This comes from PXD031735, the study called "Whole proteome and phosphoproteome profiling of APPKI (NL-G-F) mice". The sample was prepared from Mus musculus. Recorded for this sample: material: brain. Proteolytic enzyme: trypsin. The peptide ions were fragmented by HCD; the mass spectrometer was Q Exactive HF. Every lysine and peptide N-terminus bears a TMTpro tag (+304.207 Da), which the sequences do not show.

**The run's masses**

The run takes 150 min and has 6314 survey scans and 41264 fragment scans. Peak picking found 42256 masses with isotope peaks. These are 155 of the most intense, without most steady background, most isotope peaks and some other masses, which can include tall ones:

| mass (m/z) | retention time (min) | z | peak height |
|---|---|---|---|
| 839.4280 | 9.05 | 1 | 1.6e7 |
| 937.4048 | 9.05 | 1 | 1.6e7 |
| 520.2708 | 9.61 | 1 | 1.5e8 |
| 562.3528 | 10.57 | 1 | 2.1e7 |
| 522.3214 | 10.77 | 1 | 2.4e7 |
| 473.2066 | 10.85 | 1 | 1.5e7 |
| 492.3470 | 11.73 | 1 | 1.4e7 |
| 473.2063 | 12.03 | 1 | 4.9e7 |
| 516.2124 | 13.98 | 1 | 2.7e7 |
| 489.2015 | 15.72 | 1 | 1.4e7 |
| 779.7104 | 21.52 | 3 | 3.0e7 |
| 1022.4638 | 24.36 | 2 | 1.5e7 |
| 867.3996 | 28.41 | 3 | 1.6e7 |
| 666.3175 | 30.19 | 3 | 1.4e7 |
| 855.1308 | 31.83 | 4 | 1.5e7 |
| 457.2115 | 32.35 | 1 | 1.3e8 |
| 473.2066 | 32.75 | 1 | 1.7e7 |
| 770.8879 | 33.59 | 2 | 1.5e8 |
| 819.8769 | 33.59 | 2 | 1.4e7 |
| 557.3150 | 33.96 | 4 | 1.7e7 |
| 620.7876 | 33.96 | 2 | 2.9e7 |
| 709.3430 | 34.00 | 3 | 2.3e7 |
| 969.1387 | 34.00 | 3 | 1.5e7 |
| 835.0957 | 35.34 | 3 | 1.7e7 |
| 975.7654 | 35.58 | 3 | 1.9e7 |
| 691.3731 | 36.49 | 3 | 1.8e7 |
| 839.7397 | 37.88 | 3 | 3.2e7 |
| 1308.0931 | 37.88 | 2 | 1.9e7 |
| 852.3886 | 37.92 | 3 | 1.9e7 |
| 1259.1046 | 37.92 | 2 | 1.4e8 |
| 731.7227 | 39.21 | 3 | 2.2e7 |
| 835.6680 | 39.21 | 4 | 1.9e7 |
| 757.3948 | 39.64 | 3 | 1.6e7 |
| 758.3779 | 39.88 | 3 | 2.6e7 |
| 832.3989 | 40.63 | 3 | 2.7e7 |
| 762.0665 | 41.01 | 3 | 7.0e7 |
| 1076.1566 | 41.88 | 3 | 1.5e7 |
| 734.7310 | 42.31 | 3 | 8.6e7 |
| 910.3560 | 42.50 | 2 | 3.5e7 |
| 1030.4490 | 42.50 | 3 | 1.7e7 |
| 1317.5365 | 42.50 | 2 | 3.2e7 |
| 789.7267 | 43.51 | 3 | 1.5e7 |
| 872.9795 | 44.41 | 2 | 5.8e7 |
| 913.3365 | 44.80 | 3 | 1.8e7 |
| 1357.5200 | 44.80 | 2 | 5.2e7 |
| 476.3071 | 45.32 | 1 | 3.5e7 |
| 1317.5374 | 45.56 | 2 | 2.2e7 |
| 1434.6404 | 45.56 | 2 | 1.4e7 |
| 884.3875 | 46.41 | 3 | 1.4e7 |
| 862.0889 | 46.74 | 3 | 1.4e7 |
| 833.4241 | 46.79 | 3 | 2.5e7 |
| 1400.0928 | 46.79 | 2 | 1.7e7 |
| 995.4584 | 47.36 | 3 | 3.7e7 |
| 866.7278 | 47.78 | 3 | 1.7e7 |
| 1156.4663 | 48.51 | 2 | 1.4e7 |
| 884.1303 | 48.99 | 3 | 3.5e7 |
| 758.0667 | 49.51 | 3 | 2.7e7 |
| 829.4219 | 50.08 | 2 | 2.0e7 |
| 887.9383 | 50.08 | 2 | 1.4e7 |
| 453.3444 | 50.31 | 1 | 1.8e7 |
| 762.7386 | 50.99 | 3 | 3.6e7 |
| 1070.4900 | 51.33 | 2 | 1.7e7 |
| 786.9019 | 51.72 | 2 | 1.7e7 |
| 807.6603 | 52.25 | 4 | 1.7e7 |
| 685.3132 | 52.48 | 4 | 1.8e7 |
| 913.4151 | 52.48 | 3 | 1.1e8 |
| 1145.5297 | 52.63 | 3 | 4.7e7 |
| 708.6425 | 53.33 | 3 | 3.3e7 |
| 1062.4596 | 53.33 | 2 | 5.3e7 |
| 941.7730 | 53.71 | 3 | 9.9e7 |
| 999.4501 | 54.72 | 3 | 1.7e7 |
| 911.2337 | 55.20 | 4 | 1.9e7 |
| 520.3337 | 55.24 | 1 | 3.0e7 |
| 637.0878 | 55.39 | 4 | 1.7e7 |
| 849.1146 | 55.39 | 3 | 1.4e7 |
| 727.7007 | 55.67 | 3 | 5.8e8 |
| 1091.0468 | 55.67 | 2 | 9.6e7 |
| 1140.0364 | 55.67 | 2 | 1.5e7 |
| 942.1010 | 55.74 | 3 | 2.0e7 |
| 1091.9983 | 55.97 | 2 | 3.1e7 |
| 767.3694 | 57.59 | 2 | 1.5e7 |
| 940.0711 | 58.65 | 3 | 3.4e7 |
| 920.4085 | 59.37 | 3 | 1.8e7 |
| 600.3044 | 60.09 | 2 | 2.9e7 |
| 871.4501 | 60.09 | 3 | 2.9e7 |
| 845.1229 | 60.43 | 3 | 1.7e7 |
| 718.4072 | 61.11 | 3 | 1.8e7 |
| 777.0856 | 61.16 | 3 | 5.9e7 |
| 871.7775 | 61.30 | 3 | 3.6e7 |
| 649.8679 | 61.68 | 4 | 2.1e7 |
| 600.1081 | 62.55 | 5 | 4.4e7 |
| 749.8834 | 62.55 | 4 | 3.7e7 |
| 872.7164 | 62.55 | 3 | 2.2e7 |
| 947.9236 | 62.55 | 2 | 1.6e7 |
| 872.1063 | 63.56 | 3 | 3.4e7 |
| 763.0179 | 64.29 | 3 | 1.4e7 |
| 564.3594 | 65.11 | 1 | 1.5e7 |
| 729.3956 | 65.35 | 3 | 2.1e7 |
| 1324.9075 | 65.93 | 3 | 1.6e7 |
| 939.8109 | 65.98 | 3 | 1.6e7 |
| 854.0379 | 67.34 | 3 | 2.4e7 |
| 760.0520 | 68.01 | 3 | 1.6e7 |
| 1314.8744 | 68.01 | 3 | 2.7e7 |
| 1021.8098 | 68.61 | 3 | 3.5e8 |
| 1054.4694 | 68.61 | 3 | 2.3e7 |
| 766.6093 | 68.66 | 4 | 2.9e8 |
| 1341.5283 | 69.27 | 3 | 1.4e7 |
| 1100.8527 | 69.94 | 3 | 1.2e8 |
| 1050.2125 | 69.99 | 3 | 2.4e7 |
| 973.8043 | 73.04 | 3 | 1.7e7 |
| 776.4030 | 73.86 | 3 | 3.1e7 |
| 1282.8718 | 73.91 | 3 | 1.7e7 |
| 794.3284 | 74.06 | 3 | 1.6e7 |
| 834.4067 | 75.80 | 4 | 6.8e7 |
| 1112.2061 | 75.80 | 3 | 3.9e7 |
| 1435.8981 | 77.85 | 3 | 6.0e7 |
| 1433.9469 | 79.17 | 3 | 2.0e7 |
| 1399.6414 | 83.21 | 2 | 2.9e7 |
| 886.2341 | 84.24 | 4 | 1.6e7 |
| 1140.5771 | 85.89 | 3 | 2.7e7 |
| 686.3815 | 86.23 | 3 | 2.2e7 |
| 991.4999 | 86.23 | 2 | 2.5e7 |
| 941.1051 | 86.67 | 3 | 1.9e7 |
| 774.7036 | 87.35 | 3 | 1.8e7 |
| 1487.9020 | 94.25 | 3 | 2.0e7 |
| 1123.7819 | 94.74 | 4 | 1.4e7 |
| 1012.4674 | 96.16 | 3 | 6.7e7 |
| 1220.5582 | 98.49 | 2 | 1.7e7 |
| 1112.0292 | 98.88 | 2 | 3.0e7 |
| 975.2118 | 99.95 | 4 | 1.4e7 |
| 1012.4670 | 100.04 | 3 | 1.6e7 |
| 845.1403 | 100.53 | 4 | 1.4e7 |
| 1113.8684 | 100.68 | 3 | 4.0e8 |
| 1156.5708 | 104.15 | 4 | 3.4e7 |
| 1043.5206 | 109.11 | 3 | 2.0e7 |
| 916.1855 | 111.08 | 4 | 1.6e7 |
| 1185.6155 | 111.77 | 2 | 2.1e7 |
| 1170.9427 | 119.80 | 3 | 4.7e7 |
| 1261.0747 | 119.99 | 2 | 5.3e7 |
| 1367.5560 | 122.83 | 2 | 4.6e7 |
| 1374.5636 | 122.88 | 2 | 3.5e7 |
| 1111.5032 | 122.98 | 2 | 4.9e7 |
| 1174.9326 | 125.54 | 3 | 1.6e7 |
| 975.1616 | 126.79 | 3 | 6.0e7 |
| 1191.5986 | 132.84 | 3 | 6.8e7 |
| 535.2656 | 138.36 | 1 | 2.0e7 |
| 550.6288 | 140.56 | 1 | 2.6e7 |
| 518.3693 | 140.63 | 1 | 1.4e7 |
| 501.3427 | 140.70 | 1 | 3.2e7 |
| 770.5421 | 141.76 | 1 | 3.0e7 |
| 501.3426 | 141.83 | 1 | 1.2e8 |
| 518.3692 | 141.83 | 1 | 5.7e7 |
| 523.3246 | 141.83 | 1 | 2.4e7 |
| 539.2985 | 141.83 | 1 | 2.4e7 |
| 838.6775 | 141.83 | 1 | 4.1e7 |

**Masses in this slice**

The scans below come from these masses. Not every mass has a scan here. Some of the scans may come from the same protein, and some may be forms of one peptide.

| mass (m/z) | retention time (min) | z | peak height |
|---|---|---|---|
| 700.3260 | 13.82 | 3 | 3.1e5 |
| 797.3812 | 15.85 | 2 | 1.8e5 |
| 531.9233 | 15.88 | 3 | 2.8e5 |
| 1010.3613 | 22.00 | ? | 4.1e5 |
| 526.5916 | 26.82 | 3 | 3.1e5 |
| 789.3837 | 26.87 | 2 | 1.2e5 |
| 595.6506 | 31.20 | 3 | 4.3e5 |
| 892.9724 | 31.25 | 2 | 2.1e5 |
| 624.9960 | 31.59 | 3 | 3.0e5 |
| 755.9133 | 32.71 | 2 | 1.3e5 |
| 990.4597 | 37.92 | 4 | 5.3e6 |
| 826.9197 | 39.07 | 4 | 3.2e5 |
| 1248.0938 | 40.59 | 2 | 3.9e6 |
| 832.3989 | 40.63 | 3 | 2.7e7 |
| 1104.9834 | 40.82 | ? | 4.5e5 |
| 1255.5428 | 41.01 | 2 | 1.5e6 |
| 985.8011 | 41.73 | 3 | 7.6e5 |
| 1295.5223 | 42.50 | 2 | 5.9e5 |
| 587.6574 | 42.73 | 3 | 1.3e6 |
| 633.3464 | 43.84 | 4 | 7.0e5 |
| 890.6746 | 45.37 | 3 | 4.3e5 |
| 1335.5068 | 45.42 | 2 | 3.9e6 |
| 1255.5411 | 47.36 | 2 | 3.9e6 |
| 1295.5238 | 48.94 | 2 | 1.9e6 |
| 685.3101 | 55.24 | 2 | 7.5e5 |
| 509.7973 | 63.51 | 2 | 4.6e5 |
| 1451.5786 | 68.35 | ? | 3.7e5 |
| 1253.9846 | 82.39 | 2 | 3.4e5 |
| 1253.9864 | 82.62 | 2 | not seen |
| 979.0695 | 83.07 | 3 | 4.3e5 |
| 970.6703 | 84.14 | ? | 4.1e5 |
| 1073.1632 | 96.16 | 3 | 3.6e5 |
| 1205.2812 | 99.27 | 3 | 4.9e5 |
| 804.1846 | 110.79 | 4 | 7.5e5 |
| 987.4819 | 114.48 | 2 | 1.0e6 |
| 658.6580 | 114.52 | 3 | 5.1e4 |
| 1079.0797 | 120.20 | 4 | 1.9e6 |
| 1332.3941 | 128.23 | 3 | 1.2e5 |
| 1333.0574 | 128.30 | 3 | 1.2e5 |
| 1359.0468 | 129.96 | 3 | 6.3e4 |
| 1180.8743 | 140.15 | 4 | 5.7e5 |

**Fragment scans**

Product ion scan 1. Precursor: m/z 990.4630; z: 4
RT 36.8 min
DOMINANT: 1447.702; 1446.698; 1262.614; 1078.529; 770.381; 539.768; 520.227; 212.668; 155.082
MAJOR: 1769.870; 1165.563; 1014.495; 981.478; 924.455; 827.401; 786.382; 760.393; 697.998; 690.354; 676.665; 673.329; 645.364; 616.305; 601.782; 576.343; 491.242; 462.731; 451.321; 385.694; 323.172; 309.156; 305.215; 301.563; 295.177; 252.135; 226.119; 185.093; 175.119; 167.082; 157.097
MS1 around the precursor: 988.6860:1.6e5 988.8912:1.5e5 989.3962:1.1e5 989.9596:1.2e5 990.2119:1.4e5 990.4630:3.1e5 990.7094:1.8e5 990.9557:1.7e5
Proposed sequence: RDS[+79.9663]DM[+15.9949]ASHIQQPGGHGNPGPAPSPSPGPGPGPGASER with an M+2 precursor (70%); RDSDM[+15.9949]AS[+79.9663]HIQQPGGHGNPGPAPSPSPGPGPGPGASER with an M+2 precursor (20%)
Same sequence; the site is what is uncertain.
From: Asc-type amino acid transporter 1 (Slc7a10, P63115)
Marked peaks (first sequence): internal PG at 155.082, internal PS-CO at 157.097, internal PS-H2O at 167.082, y1 at 175.119, internal PS at 185.093, internal QP at 226.119, internal PGP at 252.135, whole tag at 305.215, internal PGPG at 309.156, internal PGPA at 323.172, y8 2+ at 385.694, y10 2+ at 462.731, y11 2+ at 491.242, internal PGGHGN at 520.227, y12 2+ at 539.768, b2 at 576.343, b8-H3PO4 2+ at 601.782, y6 at 616.305, b3-H3PO4 at 645.364, y7 at 673.329, b4-H3PO4 at 760.393, y8 at 770.381, b11-H3PO4 2+ at 786.382, y9 at 827.401, y10 at 924.455, y11 at 981.478, y12 at 1078.529, y13 at 1165.563, y14 at 1262.614, y16 at 1446.698, y16 isotope at 1447.702

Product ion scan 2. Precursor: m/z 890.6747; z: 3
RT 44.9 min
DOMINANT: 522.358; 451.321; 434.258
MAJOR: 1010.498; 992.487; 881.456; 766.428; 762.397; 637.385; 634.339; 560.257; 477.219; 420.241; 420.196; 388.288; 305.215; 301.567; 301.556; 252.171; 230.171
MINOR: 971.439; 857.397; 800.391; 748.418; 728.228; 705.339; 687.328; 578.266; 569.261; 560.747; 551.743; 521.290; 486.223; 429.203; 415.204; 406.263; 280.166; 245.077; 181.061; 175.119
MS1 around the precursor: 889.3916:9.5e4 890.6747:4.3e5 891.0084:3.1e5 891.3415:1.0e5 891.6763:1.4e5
Proposed sequence: ESS[+79.9663]DS[+79.9663]T[+79.9663]NT[+79.9663]TIEDEDAK (30%); ESS[+79.9663]DS[+79.9663]T[+79.9663]NTT[+79.9663]IEDEDAK (25%); ESS[+79.9663]DS[+79.9663]TNT[+79.9663]T[+79.9663]IEDEDAK (20%); ESS[+79.9663]DST[+79.9663]NT[+79.9663]T[+79.9663]IEDEDAK (15%)
Same sequence; the site is what is uncertain.
From: Calcium/calmodulin-dependent protein kinase type II subunit beta (Camk2b, P28652)
Marked peaks (first sequence): internal ED at 245.077, whole tag at 305.215, a1 at 406.263, b1 at 434.258, y1 at 451.321, b2 at 521.290, y2 at 522.358, y3 at 637.385, b4-H3PO4 at 705.339, y4-H2O at 748.418, y4 at 766.428, y5 at 881.456, y6-H2O at 992.487, y6 at 1010.498

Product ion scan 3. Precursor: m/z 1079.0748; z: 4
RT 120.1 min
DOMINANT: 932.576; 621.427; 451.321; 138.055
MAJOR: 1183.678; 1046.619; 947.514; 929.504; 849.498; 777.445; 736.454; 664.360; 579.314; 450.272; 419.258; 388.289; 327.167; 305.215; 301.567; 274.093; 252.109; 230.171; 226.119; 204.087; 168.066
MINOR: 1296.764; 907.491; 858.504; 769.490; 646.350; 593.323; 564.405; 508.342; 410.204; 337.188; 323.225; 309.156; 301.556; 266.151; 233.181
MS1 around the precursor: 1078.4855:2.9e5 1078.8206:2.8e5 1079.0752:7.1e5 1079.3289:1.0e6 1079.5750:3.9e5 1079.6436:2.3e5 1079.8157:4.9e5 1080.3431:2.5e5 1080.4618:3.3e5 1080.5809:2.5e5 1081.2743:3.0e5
Proposed sequence: NSSAITS[+79.9663]PKGS[+79.9663]LPPAALEPQTTVIHNPVDGIK with an M+1 precursor (55%); NSSAIT[+79.9663]SPKGS[+79.9663]LPPAALEPQTTVIHNPVDGIK with an M+1 precursor (10%); NSSAITS[+79.9663]PKGSLPPAALEPQT[+79.9663]TVIHNPVDGIK with an M+1 precursor (10%); NSSAITS[+79.9663]PKGSLPPAALEPQTT[+79.9663]VIHNPVDGIK with an M+1 precursor (5%); none of these (20%)
Same sequence; the site is what is uncertain.
From: Calcium/calmodulin-dependent protein kinase type II subunit beta (Camk2b, P28652), if the peptide is right
Marked peaks (first sequence): internal PQ at 226.119, internal HN at 252.109, internal PPA at 266.151, whole tag at 305.215, internal PQT-H2O at 309.156, internal PQT at 327.167, internal PPAA at 337.188, b1 at 419.258, internal PPAAL at 450.272, y1 at 451.321, y2 at 564.405, internal PPAALE at 579.314, b3 at 593.323, y3 at 621.427, b4-H2O at 646.350, b4 at 664.360, y4 at 736.454, b5 at 777.445, b12-H3PO4 2+ at 907.491, y6 at 932.576, b7-H3PO4 at 947.514, y7 at 1046.619, y8 at 1183.678, y9 at 1296.764

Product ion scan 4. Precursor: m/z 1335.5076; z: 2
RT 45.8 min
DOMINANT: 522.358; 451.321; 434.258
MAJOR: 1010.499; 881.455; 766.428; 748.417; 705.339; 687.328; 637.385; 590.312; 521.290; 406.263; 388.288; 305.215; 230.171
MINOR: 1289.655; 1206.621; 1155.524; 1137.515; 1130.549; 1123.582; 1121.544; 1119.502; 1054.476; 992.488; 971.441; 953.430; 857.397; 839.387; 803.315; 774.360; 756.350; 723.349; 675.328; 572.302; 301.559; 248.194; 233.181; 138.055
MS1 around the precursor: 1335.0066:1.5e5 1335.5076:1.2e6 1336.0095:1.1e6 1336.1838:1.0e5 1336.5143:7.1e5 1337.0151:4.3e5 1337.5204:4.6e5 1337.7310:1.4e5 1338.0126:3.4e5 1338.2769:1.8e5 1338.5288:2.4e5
Proposed sequence: ESS[+79.9663]DS[+79.9663]T[+79.9663]NTT[+79.9663]IEDEDAK (30%); ESSDS[+79.9663]T[+79.9663]NT[+79.9663]T[+79.9663]IEDEDAK (25%); ESS[+79.9663]DS[+79.9663]TNT[+79.9663]T[+79.9663]IEDEDAK (20%); ESS[+79.9663]DST[+79.9663]NT[+79.9663]T[+79.9663]IEDEDAK (20%)
Same sequence; the site is what is uncertain.
From: Calcium/calmodulin-dependent protein kinase type II subunit beta (Camk2b, P28652)
Marked peaks (first sequence): whole tag at 305.215, a1 at 406.263, b1 at 434.258, y1 at 451.321, b2 at 521.290, y2 at 522.358, b3-H3PO4 at 590.312, y3 at 637.385, b4-H3PO4 at 705.339, y4-H2O at 748.417, y4 at 766.428, b4 at 803.315, y5 at 881.455, y6-H2O at 992.488, y6 at 1010.499, y7 at 1123.582, y8-H3PO4 at 1206.621

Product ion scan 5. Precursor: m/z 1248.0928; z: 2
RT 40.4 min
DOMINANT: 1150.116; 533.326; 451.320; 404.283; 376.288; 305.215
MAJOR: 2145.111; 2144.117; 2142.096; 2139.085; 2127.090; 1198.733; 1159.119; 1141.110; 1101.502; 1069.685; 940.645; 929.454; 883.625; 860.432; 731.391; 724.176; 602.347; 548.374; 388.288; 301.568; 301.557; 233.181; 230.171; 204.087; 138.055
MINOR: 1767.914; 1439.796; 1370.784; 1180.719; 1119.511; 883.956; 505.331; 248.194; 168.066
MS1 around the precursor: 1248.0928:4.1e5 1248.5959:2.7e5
Proposed sequence: VES[+79.9663]EES[+79.9663]GDEEGKK (99%)
From: Protein phosphatase 1 regulatory subunit 7 (Ppp1r7, Q3UM45)
Marked peaks: whole tag at 305.215, a1 at 376.288, b1 at 404.283, y1 at 451.320, a2 at 505.331, b2 at 533.326, b3-H3PO4 at 602.347, b4-H3PO4 at 731.391, b5-H3PO4 at 860.432, y2 at 883.625, y3 at 940.645, y4 at 1069.685, y5-H2O at 1180.719, y5 at 1198.733, y7 at 1370.784, y8-H3PO4 at 1439.796

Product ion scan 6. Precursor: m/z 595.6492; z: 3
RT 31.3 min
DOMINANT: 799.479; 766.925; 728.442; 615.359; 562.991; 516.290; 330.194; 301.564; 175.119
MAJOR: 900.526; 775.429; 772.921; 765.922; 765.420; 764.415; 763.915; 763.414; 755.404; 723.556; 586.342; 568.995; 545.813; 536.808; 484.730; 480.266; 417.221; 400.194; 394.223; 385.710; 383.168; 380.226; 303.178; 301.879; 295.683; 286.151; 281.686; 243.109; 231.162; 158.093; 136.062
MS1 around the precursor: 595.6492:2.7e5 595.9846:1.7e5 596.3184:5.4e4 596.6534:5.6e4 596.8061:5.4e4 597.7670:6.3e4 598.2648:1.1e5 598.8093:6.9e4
Proposed sequence: RES[+79.9663]QTALVVNQR (99%)
From: Transmembrane protein 100 (Tmem100, Q9CQG9)
Marked peaks: y1-NH3 at 158.093, y1 at 175.119, b1 2+ at 231.162, internal NQ at 243.109, y2-NH3 at 286.151, b2 2+ at 295.683, y2 at 303.178, b3-H3PO4 2+ at 330.194, b4-H3PO4 2+ at 394.223, y3-NH3 at 400.194, y3 at 417.221, b6-H3PO4 2+ at 480.266, b5-H2O 2+ at 484.730, y4 at 516.290, b7-H3PO4 2+ at 536.808, p-H3PO4 3+ at 562.991, b8-H3PO4 2+ at 586.342, y5 at 615.359, y6 at 728.442, y7 at 799.479, y8 at 900.526

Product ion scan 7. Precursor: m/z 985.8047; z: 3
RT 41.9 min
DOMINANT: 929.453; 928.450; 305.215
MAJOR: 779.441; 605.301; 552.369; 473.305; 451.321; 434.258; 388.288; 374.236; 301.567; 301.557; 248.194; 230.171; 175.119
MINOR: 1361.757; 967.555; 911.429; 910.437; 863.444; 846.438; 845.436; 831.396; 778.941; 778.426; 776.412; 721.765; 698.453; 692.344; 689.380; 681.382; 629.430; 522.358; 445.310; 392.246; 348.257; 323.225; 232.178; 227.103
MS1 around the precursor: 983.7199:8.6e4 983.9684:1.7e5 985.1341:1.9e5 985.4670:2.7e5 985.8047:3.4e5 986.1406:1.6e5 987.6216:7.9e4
Proposed sequence: SVS[+79.9663]ESSPGDS[+79.9663]PVKPPEGSSGAAR with an M+2 precursor (30%); S[+79.9663]VSESSPGDS[+79.9663]PVKPPEGSSGAAR with an M+2 precursor (25%); SVSESS[+79.9663]PGDS[+79.9663]PVKPPEGSSGAAR with an M+2 precursor (20%); SVSES[+79.9663]SPGDS[+79.9663]PVKPPEGSSGAAR with an M+2 precursor (10%); none of these (15%)
Same sequence; the site is what is uncertain.
From: Caskin-1 (Caskin1, Q6P9K8)
Marked peaks (first sequence): y1 at 175.119, whole tag at 305.215, b1 at 392.246, b2-H2O at 473.305, y7 at 605.301, internal PVK at 629.430, b4-H3PO4 at 689.380, b5-H3PO4 at 776.412, y13 2+ at 778.941, y13 2+ isotope at 779.441, y9 at 831.396, b6-H3PO4 at 863.444, y10-H2O at 910.437, y10-NH3 at 911.429, y10 at 928.450, y10 isotope at 929.453

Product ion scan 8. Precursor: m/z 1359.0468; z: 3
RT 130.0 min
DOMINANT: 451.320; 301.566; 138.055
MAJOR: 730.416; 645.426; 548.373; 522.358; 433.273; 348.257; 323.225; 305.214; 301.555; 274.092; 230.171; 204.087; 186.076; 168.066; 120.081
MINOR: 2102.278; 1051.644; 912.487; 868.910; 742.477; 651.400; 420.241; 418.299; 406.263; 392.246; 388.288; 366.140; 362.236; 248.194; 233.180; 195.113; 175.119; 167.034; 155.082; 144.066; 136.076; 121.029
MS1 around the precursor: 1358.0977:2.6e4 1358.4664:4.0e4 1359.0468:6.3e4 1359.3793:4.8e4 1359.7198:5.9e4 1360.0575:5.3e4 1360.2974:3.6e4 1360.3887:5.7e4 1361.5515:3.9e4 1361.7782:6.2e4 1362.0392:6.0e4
Proposed sequence: GAPGQQS[+79.9663]PGGM[+15.9949]DS[+79.9663]PLLPPPLPLLRPGGAPPPPPK (60%); none of these (40%)
From: Rho GTPase-activating protein 33 (Arhgap33, Q80YF9), if the peptide is right
Marked peaks: whole tag at 305.214, b1 at 362.236, b2 at 433.273, y1 at 451.320, y2 at 548.373, y3 at 645.426, y4 at 742.477, b7-H3PO4 at 912.487, y18 2+ at 1051.644, y18 at 2102.278

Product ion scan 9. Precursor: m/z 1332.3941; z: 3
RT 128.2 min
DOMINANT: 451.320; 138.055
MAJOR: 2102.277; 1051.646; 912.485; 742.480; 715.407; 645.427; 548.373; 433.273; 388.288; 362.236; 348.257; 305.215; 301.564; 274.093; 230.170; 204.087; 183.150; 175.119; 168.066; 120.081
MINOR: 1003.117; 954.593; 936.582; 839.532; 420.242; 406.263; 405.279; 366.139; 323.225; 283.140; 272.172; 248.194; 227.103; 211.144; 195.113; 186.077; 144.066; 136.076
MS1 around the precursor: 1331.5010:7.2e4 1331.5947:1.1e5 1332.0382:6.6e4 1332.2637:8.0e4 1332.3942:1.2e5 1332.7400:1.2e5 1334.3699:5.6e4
Proposed sequence: GAPGQQS[+79.9663]PGGM[+15.9949]DSPLLPPPLPLLRPGGAPPPPPK (80%); GAPGQQSPGGM[+15.9949]DS[+79.9663]PLLPPPLPLLRPGGAPPPPPK (10%)
Same sequence; the site is what is uncertain.
From: Rho GTPase-activating protein 33 (Arhgap33, Q80YF9)
Marked peaks (first sequence): internal PL-CO at 183.150, internal PP at 195.113, internal PL at 211.144, internal PGQ at 283.140, whole tag at 305.215, b1 at 362.236, a2 at 405.279, b2 at 433.273, y1 at 451.320, y2 at 548.373, y3 at 645.427, b5 at 715.407, y4 at 742.480, y5 at 839.532, b7-H3PO4 at 912.485, y6 at 936.582, y16 2+ at 954.593, y17 2+ at 1003.117, y18 2+ at 1051.646, y18 at 2102.277

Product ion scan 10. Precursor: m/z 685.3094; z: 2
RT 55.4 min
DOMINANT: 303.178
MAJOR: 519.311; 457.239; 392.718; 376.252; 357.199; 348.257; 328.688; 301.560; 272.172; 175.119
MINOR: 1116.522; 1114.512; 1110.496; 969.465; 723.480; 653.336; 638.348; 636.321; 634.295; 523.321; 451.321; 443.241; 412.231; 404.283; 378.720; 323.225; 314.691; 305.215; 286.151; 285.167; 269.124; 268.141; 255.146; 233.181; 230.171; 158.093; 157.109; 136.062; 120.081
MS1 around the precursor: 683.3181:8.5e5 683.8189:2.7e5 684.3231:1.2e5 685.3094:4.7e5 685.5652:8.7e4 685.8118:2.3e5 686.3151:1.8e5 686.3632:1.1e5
Proposed sequence: AFDS[+79.9663]FDQR (99%)
From: Intracellular hyaluronan-binding protein 4 (Habp4, Q9JKS5)
Marked peaks: Imm-F at 120.081, y1-H2O at 157.109, y1-NH3 at 158.093, y1 at 175.119, y2-H2O at 285.167, y2-NH3 at 286.151, y2 at 303.178, whole tag at 305.215, a1 at 348.257, b1 at 376.252, b2 at 523.321, y5-H3PO4 at 634.295, p-H3PO4 2+ at 636.321, b3 at 638.348, b6-H3PO4 at 969.465

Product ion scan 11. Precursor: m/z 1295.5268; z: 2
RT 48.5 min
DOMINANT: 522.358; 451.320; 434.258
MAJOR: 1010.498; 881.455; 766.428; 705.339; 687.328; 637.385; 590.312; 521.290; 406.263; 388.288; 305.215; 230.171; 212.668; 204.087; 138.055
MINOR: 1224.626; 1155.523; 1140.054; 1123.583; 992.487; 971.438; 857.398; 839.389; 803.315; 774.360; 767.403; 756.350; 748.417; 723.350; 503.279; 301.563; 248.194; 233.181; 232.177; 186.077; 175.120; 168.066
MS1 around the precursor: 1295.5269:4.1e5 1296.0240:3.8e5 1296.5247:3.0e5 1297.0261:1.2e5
Proposed sequence: ESSDS[+79.9663]T[+79.9663]NT[+79.9663]TIEDEDAK (30%); ESS[+79.9663]DS[+79.9663]T[+79.9663]NTTIEDEDAK (25%); ESS[+79.9663]DS[+79.9663]TNT[+79.9663]TIEDEDAK (20%); ESS[+79.9663]DST[+79.9663]NT[+79.9663]TIEDEDAK (10%)
Same sequence; the site is what is uncertain.
From: Calcium/calmodulin-dependent protein kinase type II subunit beta (Camk2b, P28652)
Marked peaks (first sequence): whole tag at 305.215, a1 at 406.263, b1 at 434.258, y1 at 451.320, b2-H2O at 503.279, b2 at 521.290, y2 at 522.358, b3-H2O at 590.312, y3 at 637.385, b4-H2O at 705.339, b4 at 723.350, y4-H2O at 748.417, y4 at 766.428, y5 at 881.455, y6-H2O at 992.487, y6 at 1010.498, y7 at 1123.583, y8 at 1224.626

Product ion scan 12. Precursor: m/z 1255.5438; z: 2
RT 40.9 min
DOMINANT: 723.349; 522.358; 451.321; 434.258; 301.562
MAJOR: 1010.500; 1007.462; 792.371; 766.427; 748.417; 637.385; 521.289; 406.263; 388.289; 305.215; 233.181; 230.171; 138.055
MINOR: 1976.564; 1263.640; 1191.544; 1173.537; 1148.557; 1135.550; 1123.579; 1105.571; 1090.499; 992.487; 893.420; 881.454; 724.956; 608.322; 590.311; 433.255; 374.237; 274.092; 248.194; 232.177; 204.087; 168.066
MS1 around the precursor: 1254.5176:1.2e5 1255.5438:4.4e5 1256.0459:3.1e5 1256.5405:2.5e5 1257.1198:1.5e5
Proposed sequence: ESSDS[+79.9663]TNT[+79.9663]TIEDEDAK (25%); ESSDS[+79.9663]TNTT[+79.9663]IEDEDAK (20%); ESSDSTNT[+79.9663]T[+79.9663]IEDEDAK (20%); ESSDST[+79.9663]NT[+79.9663]TIEDEDAK (15%); none of these (20%)
Same sequence; the site is what is uncertain.
From: Calcium/calmodulin-dependent protein kinase type II subunit beta (Camk2b, P28652), if the peptide is right
Marked peaks (first sequence): whole tag at 305.215, a1 at 406.263, b1 at 434.258, y1 at 451.321, b2 at 521.289, y2 at 522.358, b3-H2O at 590.311, b3 at 608.322, y3 at 637.385, b4 at 723.349, y4-H2O at 748.417, y4 at 766.427, b5-H3PO4 at 792.371, y5 at 881.454, b6-H3PO4 at 893.420, y6-H2O at 992.487, b7-H3PO4 at 1007.462, y6 at 1010.500, y7-H2O at 1105.571, y7 at 1123.579

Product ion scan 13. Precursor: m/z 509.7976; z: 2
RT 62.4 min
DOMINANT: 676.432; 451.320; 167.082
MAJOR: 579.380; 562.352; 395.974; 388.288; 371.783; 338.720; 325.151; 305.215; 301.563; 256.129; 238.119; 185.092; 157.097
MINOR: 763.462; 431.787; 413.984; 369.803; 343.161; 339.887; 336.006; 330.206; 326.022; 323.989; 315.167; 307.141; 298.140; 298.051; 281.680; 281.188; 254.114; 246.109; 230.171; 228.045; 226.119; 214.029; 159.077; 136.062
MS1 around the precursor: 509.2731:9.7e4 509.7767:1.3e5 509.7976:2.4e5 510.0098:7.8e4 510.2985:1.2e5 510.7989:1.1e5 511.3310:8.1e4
Proposed sequence: unidentified

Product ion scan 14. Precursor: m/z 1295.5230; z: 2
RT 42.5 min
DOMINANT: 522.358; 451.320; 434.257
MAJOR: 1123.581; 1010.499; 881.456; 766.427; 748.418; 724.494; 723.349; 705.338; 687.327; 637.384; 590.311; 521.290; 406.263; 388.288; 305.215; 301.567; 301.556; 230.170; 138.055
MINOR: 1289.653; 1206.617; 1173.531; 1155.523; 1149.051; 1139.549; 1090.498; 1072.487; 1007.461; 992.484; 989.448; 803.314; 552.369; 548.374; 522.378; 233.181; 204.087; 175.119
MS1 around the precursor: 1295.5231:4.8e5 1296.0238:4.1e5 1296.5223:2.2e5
Proposed sequence: ESSDS[+79.9663]TNT[+79.9663]T[+79.9663]IEDEDAK (45%); ESSDST[+79.9663]NT[+79.9663]T[+79.9663]IEDEDAK (20%); ESS[+79.9663]DSTNT[+79.9663]T[+79.9663]IEDEDAK (15%); ESSDS[+79.9663]T[+79.9663]NTT[+79.9663]IEDEDAK (5%)
Same sequence; the site is what is uncertain.
From: Calcium/calmodulin-dependent protein kinase type II subunit beta (Camk2b, P28652)
Marked peaks (first sequence): whole tag at 305.215, a1 at 406.263, b1 at 434.257, y1 at 451.320, b2 at 521.290, y2 at 522.358, b3-H2O at 590.311, y3 at 637.384, b4-H2O at 705.338, b4 at 723.349, y4-H2O at 748.418, y4 at 766.427, y5 at 881.456, y6-H2O at 992.484, b7-H3PO4 at 1007.461, y6 at 1010.499, y7 at 1123.581, y8-H3PO4 at 1206.617

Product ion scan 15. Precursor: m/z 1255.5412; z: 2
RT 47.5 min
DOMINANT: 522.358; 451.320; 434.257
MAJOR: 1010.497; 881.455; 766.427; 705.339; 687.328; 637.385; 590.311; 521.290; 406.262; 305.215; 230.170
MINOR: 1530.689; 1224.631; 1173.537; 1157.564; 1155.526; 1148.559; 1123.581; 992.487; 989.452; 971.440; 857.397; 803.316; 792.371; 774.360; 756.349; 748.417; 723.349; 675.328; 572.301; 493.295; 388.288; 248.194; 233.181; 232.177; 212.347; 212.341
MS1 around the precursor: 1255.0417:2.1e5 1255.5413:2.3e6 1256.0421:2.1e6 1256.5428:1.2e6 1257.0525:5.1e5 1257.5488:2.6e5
Proposed sequence: ESSDS[+79.9663]T[+79.9663]NTTIEDEDAK (35%); ESSDS[+79.9663]TNT[+79.9663]TIEDEDAK (25%); ESS[+79.9663]DST[+79.9663]NTTIEDEDAK (15%); ESS[+79.9663]DSTNT[+79.9663]TIEDEDAK (10%)
Same sequence; the site is what is uncertain.
From: Calcium/calmodulin-dependent protein kinase type II subunit beta (Camk2b, P28652)
Marked peaks (first sequence): whole tag at 305.215, a1 at 406.262, b1 at 434.257, y1 at 451.320, a2 at 493.295, b2 at 521.290, y2 at 522.358, b3-H2O at 590.311, y3 at 637.385, b4-H2O at 705.339, b4 at 723.349, y4-H2O at 748.417, y4 at 766.427, b5-H3PO4 at 792.371, y5 at 881.455, y6-H2O at 992.487, y6 at 1010.497, y7 at 1123.581, y8 at 1224.631

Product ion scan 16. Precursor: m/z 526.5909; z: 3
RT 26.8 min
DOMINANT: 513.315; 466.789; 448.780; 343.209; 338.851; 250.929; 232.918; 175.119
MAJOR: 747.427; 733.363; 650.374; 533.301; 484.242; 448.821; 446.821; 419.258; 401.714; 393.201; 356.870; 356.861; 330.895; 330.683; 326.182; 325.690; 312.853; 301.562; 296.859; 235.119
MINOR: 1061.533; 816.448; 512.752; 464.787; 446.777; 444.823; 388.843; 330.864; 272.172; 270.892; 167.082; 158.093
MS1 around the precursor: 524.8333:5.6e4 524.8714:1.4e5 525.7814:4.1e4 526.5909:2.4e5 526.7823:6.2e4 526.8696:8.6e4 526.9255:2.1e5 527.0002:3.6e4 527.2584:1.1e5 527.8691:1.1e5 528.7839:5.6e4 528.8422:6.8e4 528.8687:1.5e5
Proposed sequence: NNMS[+79.9663]PHGIPAR (99%)
From: Metastasis-associated protein MTA1 (Mta1, Q8K4B0)
Marked peaks: y1-NH3 at 158.093, y1 at 175.119, internal PH at 235.119, y6 2+ at 325.690, y3-NH3 at 326.182, y3 at 343.209, b1 at 419.258, b6-H3PO4 2+ at 484.242, b7-H3PO4 2+ at 512.752, y5 at 513.315, b2 at 533.301, y6 at 650.374, b4-H3PO4 at 733.363, y7 at 747.427, y8-H3PO4 at 816.448, y10-H3PO4 at 1061.533

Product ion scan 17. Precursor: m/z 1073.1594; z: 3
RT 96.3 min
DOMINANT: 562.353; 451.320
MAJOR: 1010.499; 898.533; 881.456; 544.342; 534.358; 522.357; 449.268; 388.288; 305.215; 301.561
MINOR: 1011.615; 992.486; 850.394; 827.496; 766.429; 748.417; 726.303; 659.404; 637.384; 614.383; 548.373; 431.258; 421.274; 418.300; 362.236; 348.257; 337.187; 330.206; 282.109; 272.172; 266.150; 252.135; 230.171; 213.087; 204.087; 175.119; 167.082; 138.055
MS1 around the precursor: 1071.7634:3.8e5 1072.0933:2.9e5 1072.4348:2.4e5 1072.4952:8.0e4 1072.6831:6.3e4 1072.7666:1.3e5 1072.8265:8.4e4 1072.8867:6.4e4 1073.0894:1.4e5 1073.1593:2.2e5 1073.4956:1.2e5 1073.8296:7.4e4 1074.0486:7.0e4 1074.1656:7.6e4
Proposed sequence: GSLPPAALES[+79.9663]SDST[+79.9663]N[+0.9840]TTIEDEDAK (30%); GSLPPAALES[+79.9663]SDSTNT[+79.9663]TIEDEDAK with an M+1 precursor (5%); GSLPPAALES[+79.9663]SDS[+79.9663]TNTTIEDEDAK with an M+1 precursor (5%); GSLPPAALES[+79.9663]S[+79.9663]DSTNTTIEDEDAK with an M+1 precursor (5%); none of these (55%)
From: a variant or close relative of Calcium/calmodulin-dependent protein kinase type II subunit beta (Camk2b, P28652), if the peptide is right
Marked peaks (first sequence): internal PPA at 266.150, whole tag at 305.215, internal PPAA at 337.187, b1 at 362.236, a2 at 421.274, b2-H2O at 431.258, b2 at 449.268, y1 at 451.320, y2 at 522.357, a3 at 534.358, b3-H2O at 544.342, b3 at 562.353, y3 at 637.384, b4 at 659.404, y4-H2O at 748.417, y4 at 766.429, b6 at 827.496, y5 at 881.456, b7 at 898.533, y6-H2O at 992.486, y6 at 1010.499, b8 at 1011.615

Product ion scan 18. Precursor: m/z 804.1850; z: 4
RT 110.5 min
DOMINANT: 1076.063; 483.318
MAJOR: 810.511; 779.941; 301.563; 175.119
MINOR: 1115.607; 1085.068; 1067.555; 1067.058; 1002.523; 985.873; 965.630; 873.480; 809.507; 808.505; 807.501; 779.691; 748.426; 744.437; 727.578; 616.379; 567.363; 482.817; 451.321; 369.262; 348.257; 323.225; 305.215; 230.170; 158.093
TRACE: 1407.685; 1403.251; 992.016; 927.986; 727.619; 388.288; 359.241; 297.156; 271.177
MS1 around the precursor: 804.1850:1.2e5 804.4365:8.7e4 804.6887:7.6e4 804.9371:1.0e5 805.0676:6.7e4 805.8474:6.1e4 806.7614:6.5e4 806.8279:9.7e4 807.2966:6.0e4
Proposed sequence: KLDPAQS[+79.9663]ASRENLLEEQGSIALR (45%); KLDPAQSAS[+79.9663]RENLLEEQGSIALR (45%)
Same sequence; the site is what is uncertain.
From: Spectrin alpha chain, non-erythrocytic 1 (Sptan1, P16546)
Marked peaks (first sequence): y1-NH3 at 158.093, y1 at 175.119, y2-NH3 at 271.177, internal PAQ at 297.156, whole tag at 305.215, y3 at 359.241, b1 2+ at 369.262, b3 2+ at 483.318, b5 2+ at 567.363, y6 at 616.379, y7 at 744.437, p-H3PO4 4+ at 779.691, p-H3PO4 4+ isotope at 779.941, y8 at 873.480, b11-NH3 2+ at 927.986, b3 at 965.630, y18-H3PO4 2+ at 992.016, y9 at 1002.523, y20-H3PO4 2+ at 1076.063, y10 at 1115.607

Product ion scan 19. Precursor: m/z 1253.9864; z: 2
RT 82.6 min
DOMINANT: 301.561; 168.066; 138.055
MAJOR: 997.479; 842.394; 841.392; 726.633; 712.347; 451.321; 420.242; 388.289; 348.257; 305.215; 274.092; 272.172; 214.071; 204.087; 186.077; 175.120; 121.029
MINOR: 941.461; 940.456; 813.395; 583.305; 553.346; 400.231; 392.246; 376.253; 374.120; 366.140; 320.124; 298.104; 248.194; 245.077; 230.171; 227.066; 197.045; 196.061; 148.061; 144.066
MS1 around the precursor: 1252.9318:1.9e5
Proposed sequence: DYEEVGIDS[+79.9663]YEDEDEGEE with an M+1 precursor (70%); DYEEVGIDSY[+79.9663]EDEDEGEE with an M+1 precursor (15%); none of these (15%)
Same sequence; the site is what is uncertain.
From: Tubulin alpha-4A chain (Tuba4a, P68368)
Marked peaks (first sequence): y1 at 148.061, whole tag at 305.215, a1 at 392.246, b1 at 420.242, b2 at 583.305, b3 at 712.347, a4 at 813.395, b4 at 841.392, b4 isotope at 842.394, b5 at 940.456, b5 isotope at 941.461, b6 at 997.479

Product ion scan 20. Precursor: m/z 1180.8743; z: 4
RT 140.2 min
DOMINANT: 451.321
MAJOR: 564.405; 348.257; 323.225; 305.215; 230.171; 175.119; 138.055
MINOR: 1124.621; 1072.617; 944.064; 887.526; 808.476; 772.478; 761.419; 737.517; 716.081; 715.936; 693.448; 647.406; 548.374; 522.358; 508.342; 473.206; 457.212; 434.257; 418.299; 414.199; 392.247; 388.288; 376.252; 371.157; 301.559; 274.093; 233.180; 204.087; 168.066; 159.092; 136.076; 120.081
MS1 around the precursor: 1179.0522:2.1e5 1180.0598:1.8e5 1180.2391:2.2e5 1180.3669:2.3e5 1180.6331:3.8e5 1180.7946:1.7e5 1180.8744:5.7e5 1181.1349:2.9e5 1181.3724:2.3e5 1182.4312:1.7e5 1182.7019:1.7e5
Proposed sequence: KIENISHLTELQEFWM[+15.9949]NDNLLESWSDLDELK with an M+2 precursor (80%); none of these (20%)
From: Protein phosphatase 1 regulatory subunit 7 (Ppp1r7, Q3UM45), if the peptide is right
Marked peaks: Imm-F at 120.081, Imm-W at 159.092, whole tag at 305.215, y1 at 451.321, y2 at 564.405, b6 2+ at 647.406, y3 at 693.448, b7 2+ at 715.936, b1 at 737.517, b8 2+ at 772.478, y4 at 808.476, b10 2+ at 887.526, b11 2+ at 944.064, b13 2+ at 1072.617

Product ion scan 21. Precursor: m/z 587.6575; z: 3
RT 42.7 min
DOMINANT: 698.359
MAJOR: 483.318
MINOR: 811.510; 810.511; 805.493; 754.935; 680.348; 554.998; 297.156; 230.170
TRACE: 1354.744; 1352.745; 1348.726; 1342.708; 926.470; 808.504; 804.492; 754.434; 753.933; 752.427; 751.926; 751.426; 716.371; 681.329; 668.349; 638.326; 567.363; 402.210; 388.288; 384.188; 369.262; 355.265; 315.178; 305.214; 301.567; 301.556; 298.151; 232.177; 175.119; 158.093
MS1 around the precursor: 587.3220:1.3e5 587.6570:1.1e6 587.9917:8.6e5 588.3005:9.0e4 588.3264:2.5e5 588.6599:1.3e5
Proposed sequence: KLDPAQS[+79.9663]ASR (75%); KLDPAQSAS[+79.9663]R (25%)
Same sequence; the site is what is uncertain.
From: Spectrin alpha chain, non-erythrocytic 1 (Sptan1, P16546)
Marked peaks (first sequence): y1-NH3 at 158.093, y1 at 175.119, internal PAQ at 297.156, whole tag at 305.214, y3-H2O at 315.178, b1 2+ at 369.262, y4-H3PO4 at 402.210, b3 2+ at 483.318, p-H3PO4 3+ at 554.998, b5 2+ at 567.363, y7-H3PO4 at 698.359, y9-H3PO4 at 926.470

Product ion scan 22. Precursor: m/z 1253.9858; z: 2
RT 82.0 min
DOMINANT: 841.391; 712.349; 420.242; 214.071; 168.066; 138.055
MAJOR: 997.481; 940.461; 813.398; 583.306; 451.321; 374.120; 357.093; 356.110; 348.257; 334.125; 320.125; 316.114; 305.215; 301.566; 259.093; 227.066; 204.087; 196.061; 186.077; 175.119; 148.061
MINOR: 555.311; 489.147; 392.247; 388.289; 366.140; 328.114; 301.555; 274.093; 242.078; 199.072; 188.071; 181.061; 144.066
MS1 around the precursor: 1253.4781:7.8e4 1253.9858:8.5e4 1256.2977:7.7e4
Proposed sequence: DYEEVGIDS[+79.9663]YEDEDEGEE with an M+1 precursor (85%); DYEEVGIDSY[+79.9663]EDEDEGEE with an M+1 precursor (5%)
Same sequence; the site is what is uncertain.
From: Tubulin alpha-4A chain (Tuba4a, P68368)
Marked peaks (first sequence): y1 at 148.061, y2-H2O at 259.093, whole tag at 305.215, y3-H2O at 316.114, y3 at 334.125, internal EDE-H2O at 356.110, internal EDE at 374.120, a1 at 392.247, b1 at 420.242, internal EDED at 489.147, a2 at 555.311, b2 at 583.306, b3 at 712.349, a4 at 813.398, b4 at 841.391, b5 at 940.461, b6 at 997.481

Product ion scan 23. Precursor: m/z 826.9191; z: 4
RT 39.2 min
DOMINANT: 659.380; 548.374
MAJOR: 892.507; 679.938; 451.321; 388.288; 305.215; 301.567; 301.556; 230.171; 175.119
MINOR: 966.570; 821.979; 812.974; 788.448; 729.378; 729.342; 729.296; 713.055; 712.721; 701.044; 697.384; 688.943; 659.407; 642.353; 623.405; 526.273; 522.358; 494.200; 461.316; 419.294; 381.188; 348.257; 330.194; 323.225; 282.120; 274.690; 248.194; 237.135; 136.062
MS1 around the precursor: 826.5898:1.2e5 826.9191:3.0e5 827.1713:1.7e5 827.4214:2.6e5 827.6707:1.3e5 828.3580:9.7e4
Proposed sequence: RES[+79.9663]PPAGQKTPDS[+79.9663]GHVSQEPK (65%); RES[+79.9663]PPAGQKT[+79.9663]PDSGHVSQEPK (20%); none of these (15%)
Same sequence; the site is what is uncertain.
From: Rap1 GTPase-activating protein 1 (Rap1gap, A2ALS5)
Marked peaks (first sequence): internal HV at 237.135, y2 2+ at 274.690, whole tag at 305.215, b3-H3PO4 2+ at 330.194, internal GHVS at 381.188, y1 at 451.321, b1 at 461.316, y2 at 548.374, b3-H3PO4 at 659.380, y3-H2O at 659.407, y4-NH3 at 788.448, b10-H3PO4 2+ at 821.979, y5 at 892.507

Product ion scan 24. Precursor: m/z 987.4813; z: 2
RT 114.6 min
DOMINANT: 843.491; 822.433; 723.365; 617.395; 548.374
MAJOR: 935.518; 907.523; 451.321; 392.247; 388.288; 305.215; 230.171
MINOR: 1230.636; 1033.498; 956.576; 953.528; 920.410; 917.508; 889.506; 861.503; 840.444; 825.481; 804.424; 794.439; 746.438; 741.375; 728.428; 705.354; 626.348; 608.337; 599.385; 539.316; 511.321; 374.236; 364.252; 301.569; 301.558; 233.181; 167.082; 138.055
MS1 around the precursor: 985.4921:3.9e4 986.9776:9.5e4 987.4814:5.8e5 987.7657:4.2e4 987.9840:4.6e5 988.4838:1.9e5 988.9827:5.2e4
Proposed sequence: SFS[+79.9663]DVLPES[+79.9663]PK (99%)
From: GTPase-activating Rap/Ran-GAP domain-like protein 3 (Garnl3, Q3V0G7)
Marked peaks: whole tag at 305.215, a1 at 364.252, b1 at 392.247, y1 at 451.321, a2 at 511.321, b2 at 539.316, y2 at 548.374, b3-H3PO4 at 608.337, y3-H3PO4 at 617.395, b4-H3PO4 at 723.365, y4-H3PO4 at 746.438, b5-H3PO4 at 822.433, y5-H3PO4 at 843.491, b5 at 920.410, b6-H3PO4 at 935.518, y6-H3PO4 at 956.576, b6 at 1033.498

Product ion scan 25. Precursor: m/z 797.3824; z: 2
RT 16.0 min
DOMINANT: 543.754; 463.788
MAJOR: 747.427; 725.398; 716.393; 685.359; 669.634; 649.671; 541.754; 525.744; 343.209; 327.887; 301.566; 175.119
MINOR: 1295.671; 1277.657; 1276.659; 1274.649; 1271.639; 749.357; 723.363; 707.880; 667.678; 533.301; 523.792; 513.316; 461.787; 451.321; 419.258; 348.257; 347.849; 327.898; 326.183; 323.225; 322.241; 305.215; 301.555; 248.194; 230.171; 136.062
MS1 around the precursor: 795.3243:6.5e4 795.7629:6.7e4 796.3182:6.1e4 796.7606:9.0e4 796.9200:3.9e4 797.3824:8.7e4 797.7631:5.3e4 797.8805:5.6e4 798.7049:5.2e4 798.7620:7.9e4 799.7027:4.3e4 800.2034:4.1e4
Relative to scan 16, the neutral mass is about 16.00 Da heavier. The peaks in common include that scan's b1, b2, y1, y3, y5 and y7.
Proposed sequence: NNM[+15.9949]S[+79.9663]PHGIPAR (99%)
From: Metastasis-associated protein MTA1 (Mta1, Q8K4B0)
Marked peaks: y1 at 175.119, whole tag at 305.215, y3-NH3 at 326.183, y3 at 343.209, b1 at 419.258, y5 at 513.316, b2 at 533.301, y7 at 747.427, b4-H3PO4 at 749.357

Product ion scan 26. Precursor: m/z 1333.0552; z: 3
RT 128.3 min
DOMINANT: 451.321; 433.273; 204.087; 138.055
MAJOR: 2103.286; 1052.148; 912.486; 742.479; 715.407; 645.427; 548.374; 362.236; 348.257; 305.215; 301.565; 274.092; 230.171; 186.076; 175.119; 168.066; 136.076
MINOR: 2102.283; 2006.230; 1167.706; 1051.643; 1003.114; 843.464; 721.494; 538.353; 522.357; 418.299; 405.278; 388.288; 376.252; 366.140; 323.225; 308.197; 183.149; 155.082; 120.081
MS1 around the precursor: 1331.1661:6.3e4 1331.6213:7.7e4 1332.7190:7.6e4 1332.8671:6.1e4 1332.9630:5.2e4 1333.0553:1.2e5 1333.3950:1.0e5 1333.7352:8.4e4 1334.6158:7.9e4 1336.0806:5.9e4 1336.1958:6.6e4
Proposed sequence: GAPGQQS[+79.9663]PGGM[+15.9949]DSPLLPPPLPLLRPGGAPPPPPK with an M+2 precursor (80%); GAPGQQSPGGM[+15.9949]DS[+79.9663]PLLPPPLPLLRPGGAPPPPPK with an M+2 precursor (10%)
Same sequence; the site is what is uncertain.
From: Rho GTPase-activating protein 33 (Arhgap33, Q80YF9)
Marked peaks (first sequence): internal PG at 155.082, whole tag at 305.215, internal LPP at 308.197, b1 at 362.236, a2 at 405.278, b2 at 433.273, y1 at 451.321, y2 at 548.374, y3 at 645.427, b5 at 715.407, y4 at 742.479, b6 at 843.464, b7-H3PO4 at 912.486, y17 2+ at 1003.114, y18 2+ at 1051.643, y18 2+ isotope at 1052.148, y18 at 2102.283, y18 isotope at 2103.286

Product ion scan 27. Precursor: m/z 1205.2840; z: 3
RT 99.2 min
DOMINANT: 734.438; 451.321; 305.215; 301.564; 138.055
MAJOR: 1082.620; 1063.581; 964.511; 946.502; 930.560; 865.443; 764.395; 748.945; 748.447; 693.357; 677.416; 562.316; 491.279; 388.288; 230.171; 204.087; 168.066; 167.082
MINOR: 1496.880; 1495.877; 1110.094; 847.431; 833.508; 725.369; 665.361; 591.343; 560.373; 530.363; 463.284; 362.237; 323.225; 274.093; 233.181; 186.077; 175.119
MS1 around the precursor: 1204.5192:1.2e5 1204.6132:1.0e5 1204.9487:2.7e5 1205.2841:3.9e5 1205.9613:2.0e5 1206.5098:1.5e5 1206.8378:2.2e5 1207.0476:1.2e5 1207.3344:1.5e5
Proposed sequence: GEAMATVVKPEES[+79.9663]PAEVTS[+79.9663]PVGPEK with an M+2 precursor (70%); GEAMATVVKPEESPAEVT[+79.9663]S[+79.9663]PVGPEK with an M+2 precursor (15%); GEAMATVVKPEES[+79.9663]PAEVT[+79.9663]SPVGPEK with an M+2 precursor (10%)
Same sequence; the site is what is uncertain.
From: SR-related and CTD-associated factor 4 (Scaf4, Q7TSH6)
Marked peaks (first sequence): whole tag at 305.215, b1 at 362.237, y1 at 451.321, a2 at 463.284, b2 at 491.279, internal KP at 530.363, b3 at 562.316, a4 at 665.361, y3 at 677.416, b4 at 693.357, y4 at 734.438, b9 2+ at 748.447, b9 2+ isotope at 748.945, b5 at 764.395, y5 at 833.508, b6-H2O at 847.431, b6 at 865.443, y6 at 930.560, b7-H2O at 946.502, b7 at 964.511, b8 at 1063.581, b9 at 1495.877, b9 isotope at 1496.880

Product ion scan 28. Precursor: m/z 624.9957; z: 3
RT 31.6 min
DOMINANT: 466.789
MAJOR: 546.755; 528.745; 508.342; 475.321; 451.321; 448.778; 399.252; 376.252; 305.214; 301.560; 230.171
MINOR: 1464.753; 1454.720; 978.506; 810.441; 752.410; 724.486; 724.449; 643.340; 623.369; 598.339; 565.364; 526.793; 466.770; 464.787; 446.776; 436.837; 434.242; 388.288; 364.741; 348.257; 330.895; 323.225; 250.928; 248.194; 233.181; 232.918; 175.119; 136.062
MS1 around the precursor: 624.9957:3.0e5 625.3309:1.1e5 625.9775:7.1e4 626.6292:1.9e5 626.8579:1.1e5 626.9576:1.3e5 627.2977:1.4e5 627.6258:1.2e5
Proposed sequence: AVPRS[+79.9663]PEEDGK (99%)
From: Phosphatidylinositide phosphatase SAC2 (Inpp5f, Q8CDA1)
Marked peaks: whole tag at 305.214, a1 at 348.257, b4 2+ at 364.741, b1 at 376.252, b5-H3PO4 2+ at 399.252, y1 at 451.321, b2 at 475.321, y2 at 508.342, y3 at 623.369, y4 at 752.410, y6 at 978.506

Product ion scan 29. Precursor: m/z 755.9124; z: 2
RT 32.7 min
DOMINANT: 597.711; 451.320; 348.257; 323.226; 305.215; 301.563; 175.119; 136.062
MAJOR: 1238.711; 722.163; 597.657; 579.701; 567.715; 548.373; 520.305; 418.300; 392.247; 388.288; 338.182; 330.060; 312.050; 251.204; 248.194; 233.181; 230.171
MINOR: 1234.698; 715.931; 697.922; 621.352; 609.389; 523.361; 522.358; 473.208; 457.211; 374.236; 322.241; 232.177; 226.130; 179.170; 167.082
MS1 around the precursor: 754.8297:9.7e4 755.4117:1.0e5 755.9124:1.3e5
Proposed sequence: SQTS[+79.9663]LSAK with an M+1 precursor (85%); none of these (15%)
From: Bridge-like lipid transfer protein family member 3B (Bltp3b, A2RSJ4)
Marked peaks: whole tag at 305.215, b1 at 392.247, y1 at 451.320, b2 at 520.305, y2 at 522.358, y2 isotope at 523.361, y3 at 609.389, b3 at 621.352

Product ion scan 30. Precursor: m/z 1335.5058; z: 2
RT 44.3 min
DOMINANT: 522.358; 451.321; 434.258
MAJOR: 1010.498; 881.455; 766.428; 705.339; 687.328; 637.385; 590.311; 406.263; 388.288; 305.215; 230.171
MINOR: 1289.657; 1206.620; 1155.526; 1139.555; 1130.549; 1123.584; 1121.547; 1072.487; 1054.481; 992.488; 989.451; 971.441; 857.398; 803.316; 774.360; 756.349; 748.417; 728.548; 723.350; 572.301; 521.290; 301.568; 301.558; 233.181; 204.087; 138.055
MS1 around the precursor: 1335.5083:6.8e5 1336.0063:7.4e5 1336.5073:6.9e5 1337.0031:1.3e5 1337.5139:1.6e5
Proposed sequence: ESS[+79.9663]DS[+79.9663]T[+79.9663]NTT[+79.9663]IEDEDAK (30%); ESSDS[+79.9663]T[+79.9663]NT[+79.9663]T[+79.9663]IEDEDAK (25%); ESS[+79.9663]DS[+79.9663]TNT[+79.9663]T[+79.9663]IEDEDAK (20%); ESS[+79.9663]DST[+79.9663]NT[+79.9663]T[+79.9663]IEDEDAK (10%)
Same sequence; the site is what is uncertain.
From: Calcium/calmodulin-dependent protein kinase type II subunit beta (Camk2b, P28652)
Marked peaks (first sequence): whole tag at 305.215, a1 at 406.263, b1 at 434.258, y1 at 451.321, b2 at 521.290, y2 at 522.358, b3-H3PO4 at 590.311, y3 at 637.385, b4-H3PO4 at 705.339, y4-H2O at 748.417, y4 at 766.428, b4 at 803.316, y5 at 881.455, y6-H2O at 992.488, y6 at 1010.498, y7 at 1123.584, y8-H3PO4 at 1206.620

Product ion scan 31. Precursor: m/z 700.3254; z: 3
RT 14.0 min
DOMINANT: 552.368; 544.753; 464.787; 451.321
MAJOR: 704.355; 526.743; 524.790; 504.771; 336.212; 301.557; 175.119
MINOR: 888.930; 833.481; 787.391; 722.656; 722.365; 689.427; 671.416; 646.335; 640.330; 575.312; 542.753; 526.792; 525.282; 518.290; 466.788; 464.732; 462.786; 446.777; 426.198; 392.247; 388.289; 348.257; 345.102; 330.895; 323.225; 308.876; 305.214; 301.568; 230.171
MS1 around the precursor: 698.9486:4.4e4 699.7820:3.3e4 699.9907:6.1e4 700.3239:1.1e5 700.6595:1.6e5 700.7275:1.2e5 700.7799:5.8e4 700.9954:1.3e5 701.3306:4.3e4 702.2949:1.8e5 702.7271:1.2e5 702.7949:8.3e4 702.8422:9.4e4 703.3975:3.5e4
Proposed sequence: SGS[+79.9663]GEM[+15.9949]TSEGSHTK (80%); SGSGEM[+15.9949]T[+79.9663]SEGSHTK (15%)
Same sequence; the site is what is uncertain.
From: Bridge-like lipid transfer protein family member 3B (Bltp3b, A2RSJ4)
Marked peaks (first sequence): whole tag at 305.214, y3-H2O 2+ at 336.212, b1 at 392.247, y1 at 451.321, b3-H3PO4 at 518.290, y7 2+ at 525.282, y2 at 552.368, b4-H3PO4 at 575.312, y3-H2O at 671.416, y3 at 689.427, b5-H3PO4 at 704.355, y5 at 833.481

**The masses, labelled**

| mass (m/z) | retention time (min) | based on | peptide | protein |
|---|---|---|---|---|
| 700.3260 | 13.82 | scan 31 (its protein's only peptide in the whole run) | SGS[+79.9663]GEM[+15.9949]TSEGSHTK (site uncertain) | Bltp3b (rests on one peptide) |
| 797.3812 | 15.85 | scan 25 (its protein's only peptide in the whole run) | NNM[+15.9949]S[+79.9663]PHGIPAR | Mta1 (rests on one peptide) |
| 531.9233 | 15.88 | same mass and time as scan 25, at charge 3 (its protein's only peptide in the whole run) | NNM[+15.9949]S[+79.9663]PHGIPAR | Mta1 (rests on one peptide) |
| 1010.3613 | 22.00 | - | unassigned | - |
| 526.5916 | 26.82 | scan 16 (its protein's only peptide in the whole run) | NNMS[+79.9663]PHGIPAR | Mta1 (rests on one peptide) |
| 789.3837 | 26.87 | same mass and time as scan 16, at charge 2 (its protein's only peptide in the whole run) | NNMS[+79.9663]PHGIPAR | Mta1 (rests on one peptide) |
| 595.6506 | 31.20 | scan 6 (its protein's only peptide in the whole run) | RES[+79.9663]QTALVVNQR | Tmem100 (rests on one peptide) |
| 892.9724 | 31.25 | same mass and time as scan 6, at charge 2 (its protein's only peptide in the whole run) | RES[+79.9663]QTALVVNQR | Tmem100 (rests on one peptide) |
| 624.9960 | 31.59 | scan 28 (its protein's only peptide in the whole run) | AVPRS[+79.9663]PEEDGK | Inpp5f (rests on one peptide) |
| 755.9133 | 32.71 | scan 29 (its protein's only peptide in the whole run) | SQTS[+79.9663]LSAK with an M+1 precursor | Bltp3b (rests on one peptide) |
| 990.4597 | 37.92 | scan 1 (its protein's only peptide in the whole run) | RDS[+79.9663]DM[+15.9949]ASHIQQPGGHGNPGPAPSPSPGPGPGPGASER with an M+2 precursor (site uncertain) | Slc7a10 (rests on one peptide) |
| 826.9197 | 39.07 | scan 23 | RES[+79.9663]PPAGQKTPDS[+79.9663]GHVSQEPK (site uncertain) | Rap1gap |
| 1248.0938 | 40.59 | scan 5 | VES[+79.9663]EES[+79.9663]GDEEGKK | Ppp1r7 |
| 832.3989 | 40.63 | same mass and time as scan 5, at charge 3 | VES[+79.9663]EES[+79.9663]GDEEGKK | Ppp1r7 |
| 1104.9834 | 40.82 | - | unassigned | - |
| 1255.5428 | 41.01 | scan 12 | ESSDS[+79.9663]TNT[+79.9663]TIEDEDAK (only a guess) | Camk2b, if the peptide is right |
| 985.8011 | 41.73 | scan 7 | SVS[+79.9663]ESSPGDS[+79.9663]PVKPPEGSSGAAR with an M+2 precursor (site uncertain) | Caskin1 |
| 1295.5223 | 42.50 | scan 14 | ESSDS[+79.9663]TNT[+79.9663]T[+79.9663]IEDEDAK (site uncertain) | Camk2b |
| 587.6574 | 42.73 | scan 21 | KLDPAQS[+79.9663]ASR (site uncertain) | Sptan1 |
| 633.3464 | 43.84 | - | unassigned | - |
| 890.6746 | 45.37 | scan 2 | ESS[+79.9663]DS[+79.9663]T[+79.9663]NT[+79.9663]TIEDEDAK (site uncertain) | Camk2b |
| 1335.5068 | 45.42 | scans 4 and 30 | ESS[+79.9663]DS[+79.9663]T[+79.9663]NTT[+79.9663]IEDEDAK (site uncertain) | Camk2b |
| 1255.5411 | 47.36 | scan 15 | ESSDS[+79.9663]T[+79.9663]NTTIEDEDAK (site uncertain) | Camk2b |
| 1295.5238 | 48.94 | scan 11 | ESSDS[+79.9663]T[+79.9663]NT[+79.9663]TIEDEDAK (site uncertain) | Camk2b |
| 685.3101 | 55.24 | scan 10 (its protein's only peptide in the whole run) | AFDS[+79.9663]FDQR | Habp4 (rests on one peptide) |
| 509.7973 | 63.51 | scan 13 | unassigned | - |
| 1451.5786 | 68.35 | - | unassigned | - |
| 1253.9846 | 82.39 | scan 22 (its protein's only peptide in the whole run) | DYEEVGIDS[+79.9663]YEDEDEGEE with an M+1 precursor (site uncertain) | Tuba4a (rests on one peptide) |
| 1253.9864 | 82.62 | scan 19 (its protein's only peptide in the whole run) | DYEEVGIDS[+79.9663]YEDEDEGEE with an M+1 precursor (site uncertain) | Tuba4a (rests on one peptide) |
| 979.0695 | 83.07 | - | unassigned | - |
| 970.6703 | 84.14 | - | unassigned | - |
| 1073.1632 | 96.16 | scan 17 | GSLPPAALES[+79.9663]SDST[+79.9663]N[+0.9840]TTIEDEDAK (only a guess) | a variant or close relative of Camk2b, if the peptide is right |
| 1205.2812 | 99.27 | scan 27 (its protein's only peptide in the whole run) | GEAMATVVKPEES[+79.9663]PAEVTS[+79.9663]PVGPEK with an M+2 precursor (site uncertain) | Scaf4 (rests on one peptide) |
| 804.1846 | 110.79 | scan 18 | KLDPAQS[+79.9663]ASRENLLEEQGSIALR (site uncertain) | Sptan1 |
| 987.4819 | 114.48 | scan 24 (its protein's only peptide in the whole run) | SFS[+79.9663]DVLPES[+79.9663]PK | Garnl3 (rests on one peptide) |
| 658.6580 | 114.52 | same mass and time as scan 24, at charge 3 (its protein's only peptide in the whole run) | SFS[+79.9663]DVLPES[+79.9663]PK | Garnl3 (rests on one peptide) |
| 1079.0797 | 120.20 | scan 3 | NSSAITS[+79.9663]PKGS[+79.9663]LPPAALEPQTTVIHNPVDGIK with an M+1 precursor (uncertain) | Camk2b, if the peptide is right |
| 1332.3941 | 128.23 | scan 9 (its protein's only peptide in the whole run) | GAPGQQS[+79.9663]PGGM[+15.9949]DSPLLPPPLPLLRPGGAPPPPPK (site uncertain) | Arhgap33 (rests on one peptide) |
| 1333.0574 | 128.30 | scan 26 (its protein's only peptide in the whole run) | GAPGQQS[+79.9663]PGGM[+15.9949]DSPLLPPPLPLLRPGGAPPPPPK with an M+2 precursor (site uncertain) | Arhgap33 (rests on one peptide) |
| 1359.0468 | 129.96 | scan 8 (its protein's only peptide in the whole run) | GAPGQQS[+79.9663]PGGM[+15.9949]DS[+79.9663]PLLPPPLPLLRPGGAPPPPPK (uncertain) | Arhgap33, if the peptide is right (rests on one peptide) |
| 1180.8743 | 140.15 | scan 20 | KIENISHLTELQEFWM[+15.9949]NDNLLESWSDLDELK with an M+2 precursor (uncertain) | Ppp1r7, if the peptide is right |

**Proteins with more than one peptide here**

- Scans 18 and 21: 2 peptides of Spectrin alpha chain, non-erythrocytic 1 (Sptan1, P16546). These scans cover residues 1023-1045 of its 2472 residues.
- Scans 29 and 31: 2 peptides of Bridge-like lipid transfer protein family member 3B (Bltp3b, A2RSJ4). These scans cover residues 986-999 and 1077-1084 of its 1457 residues.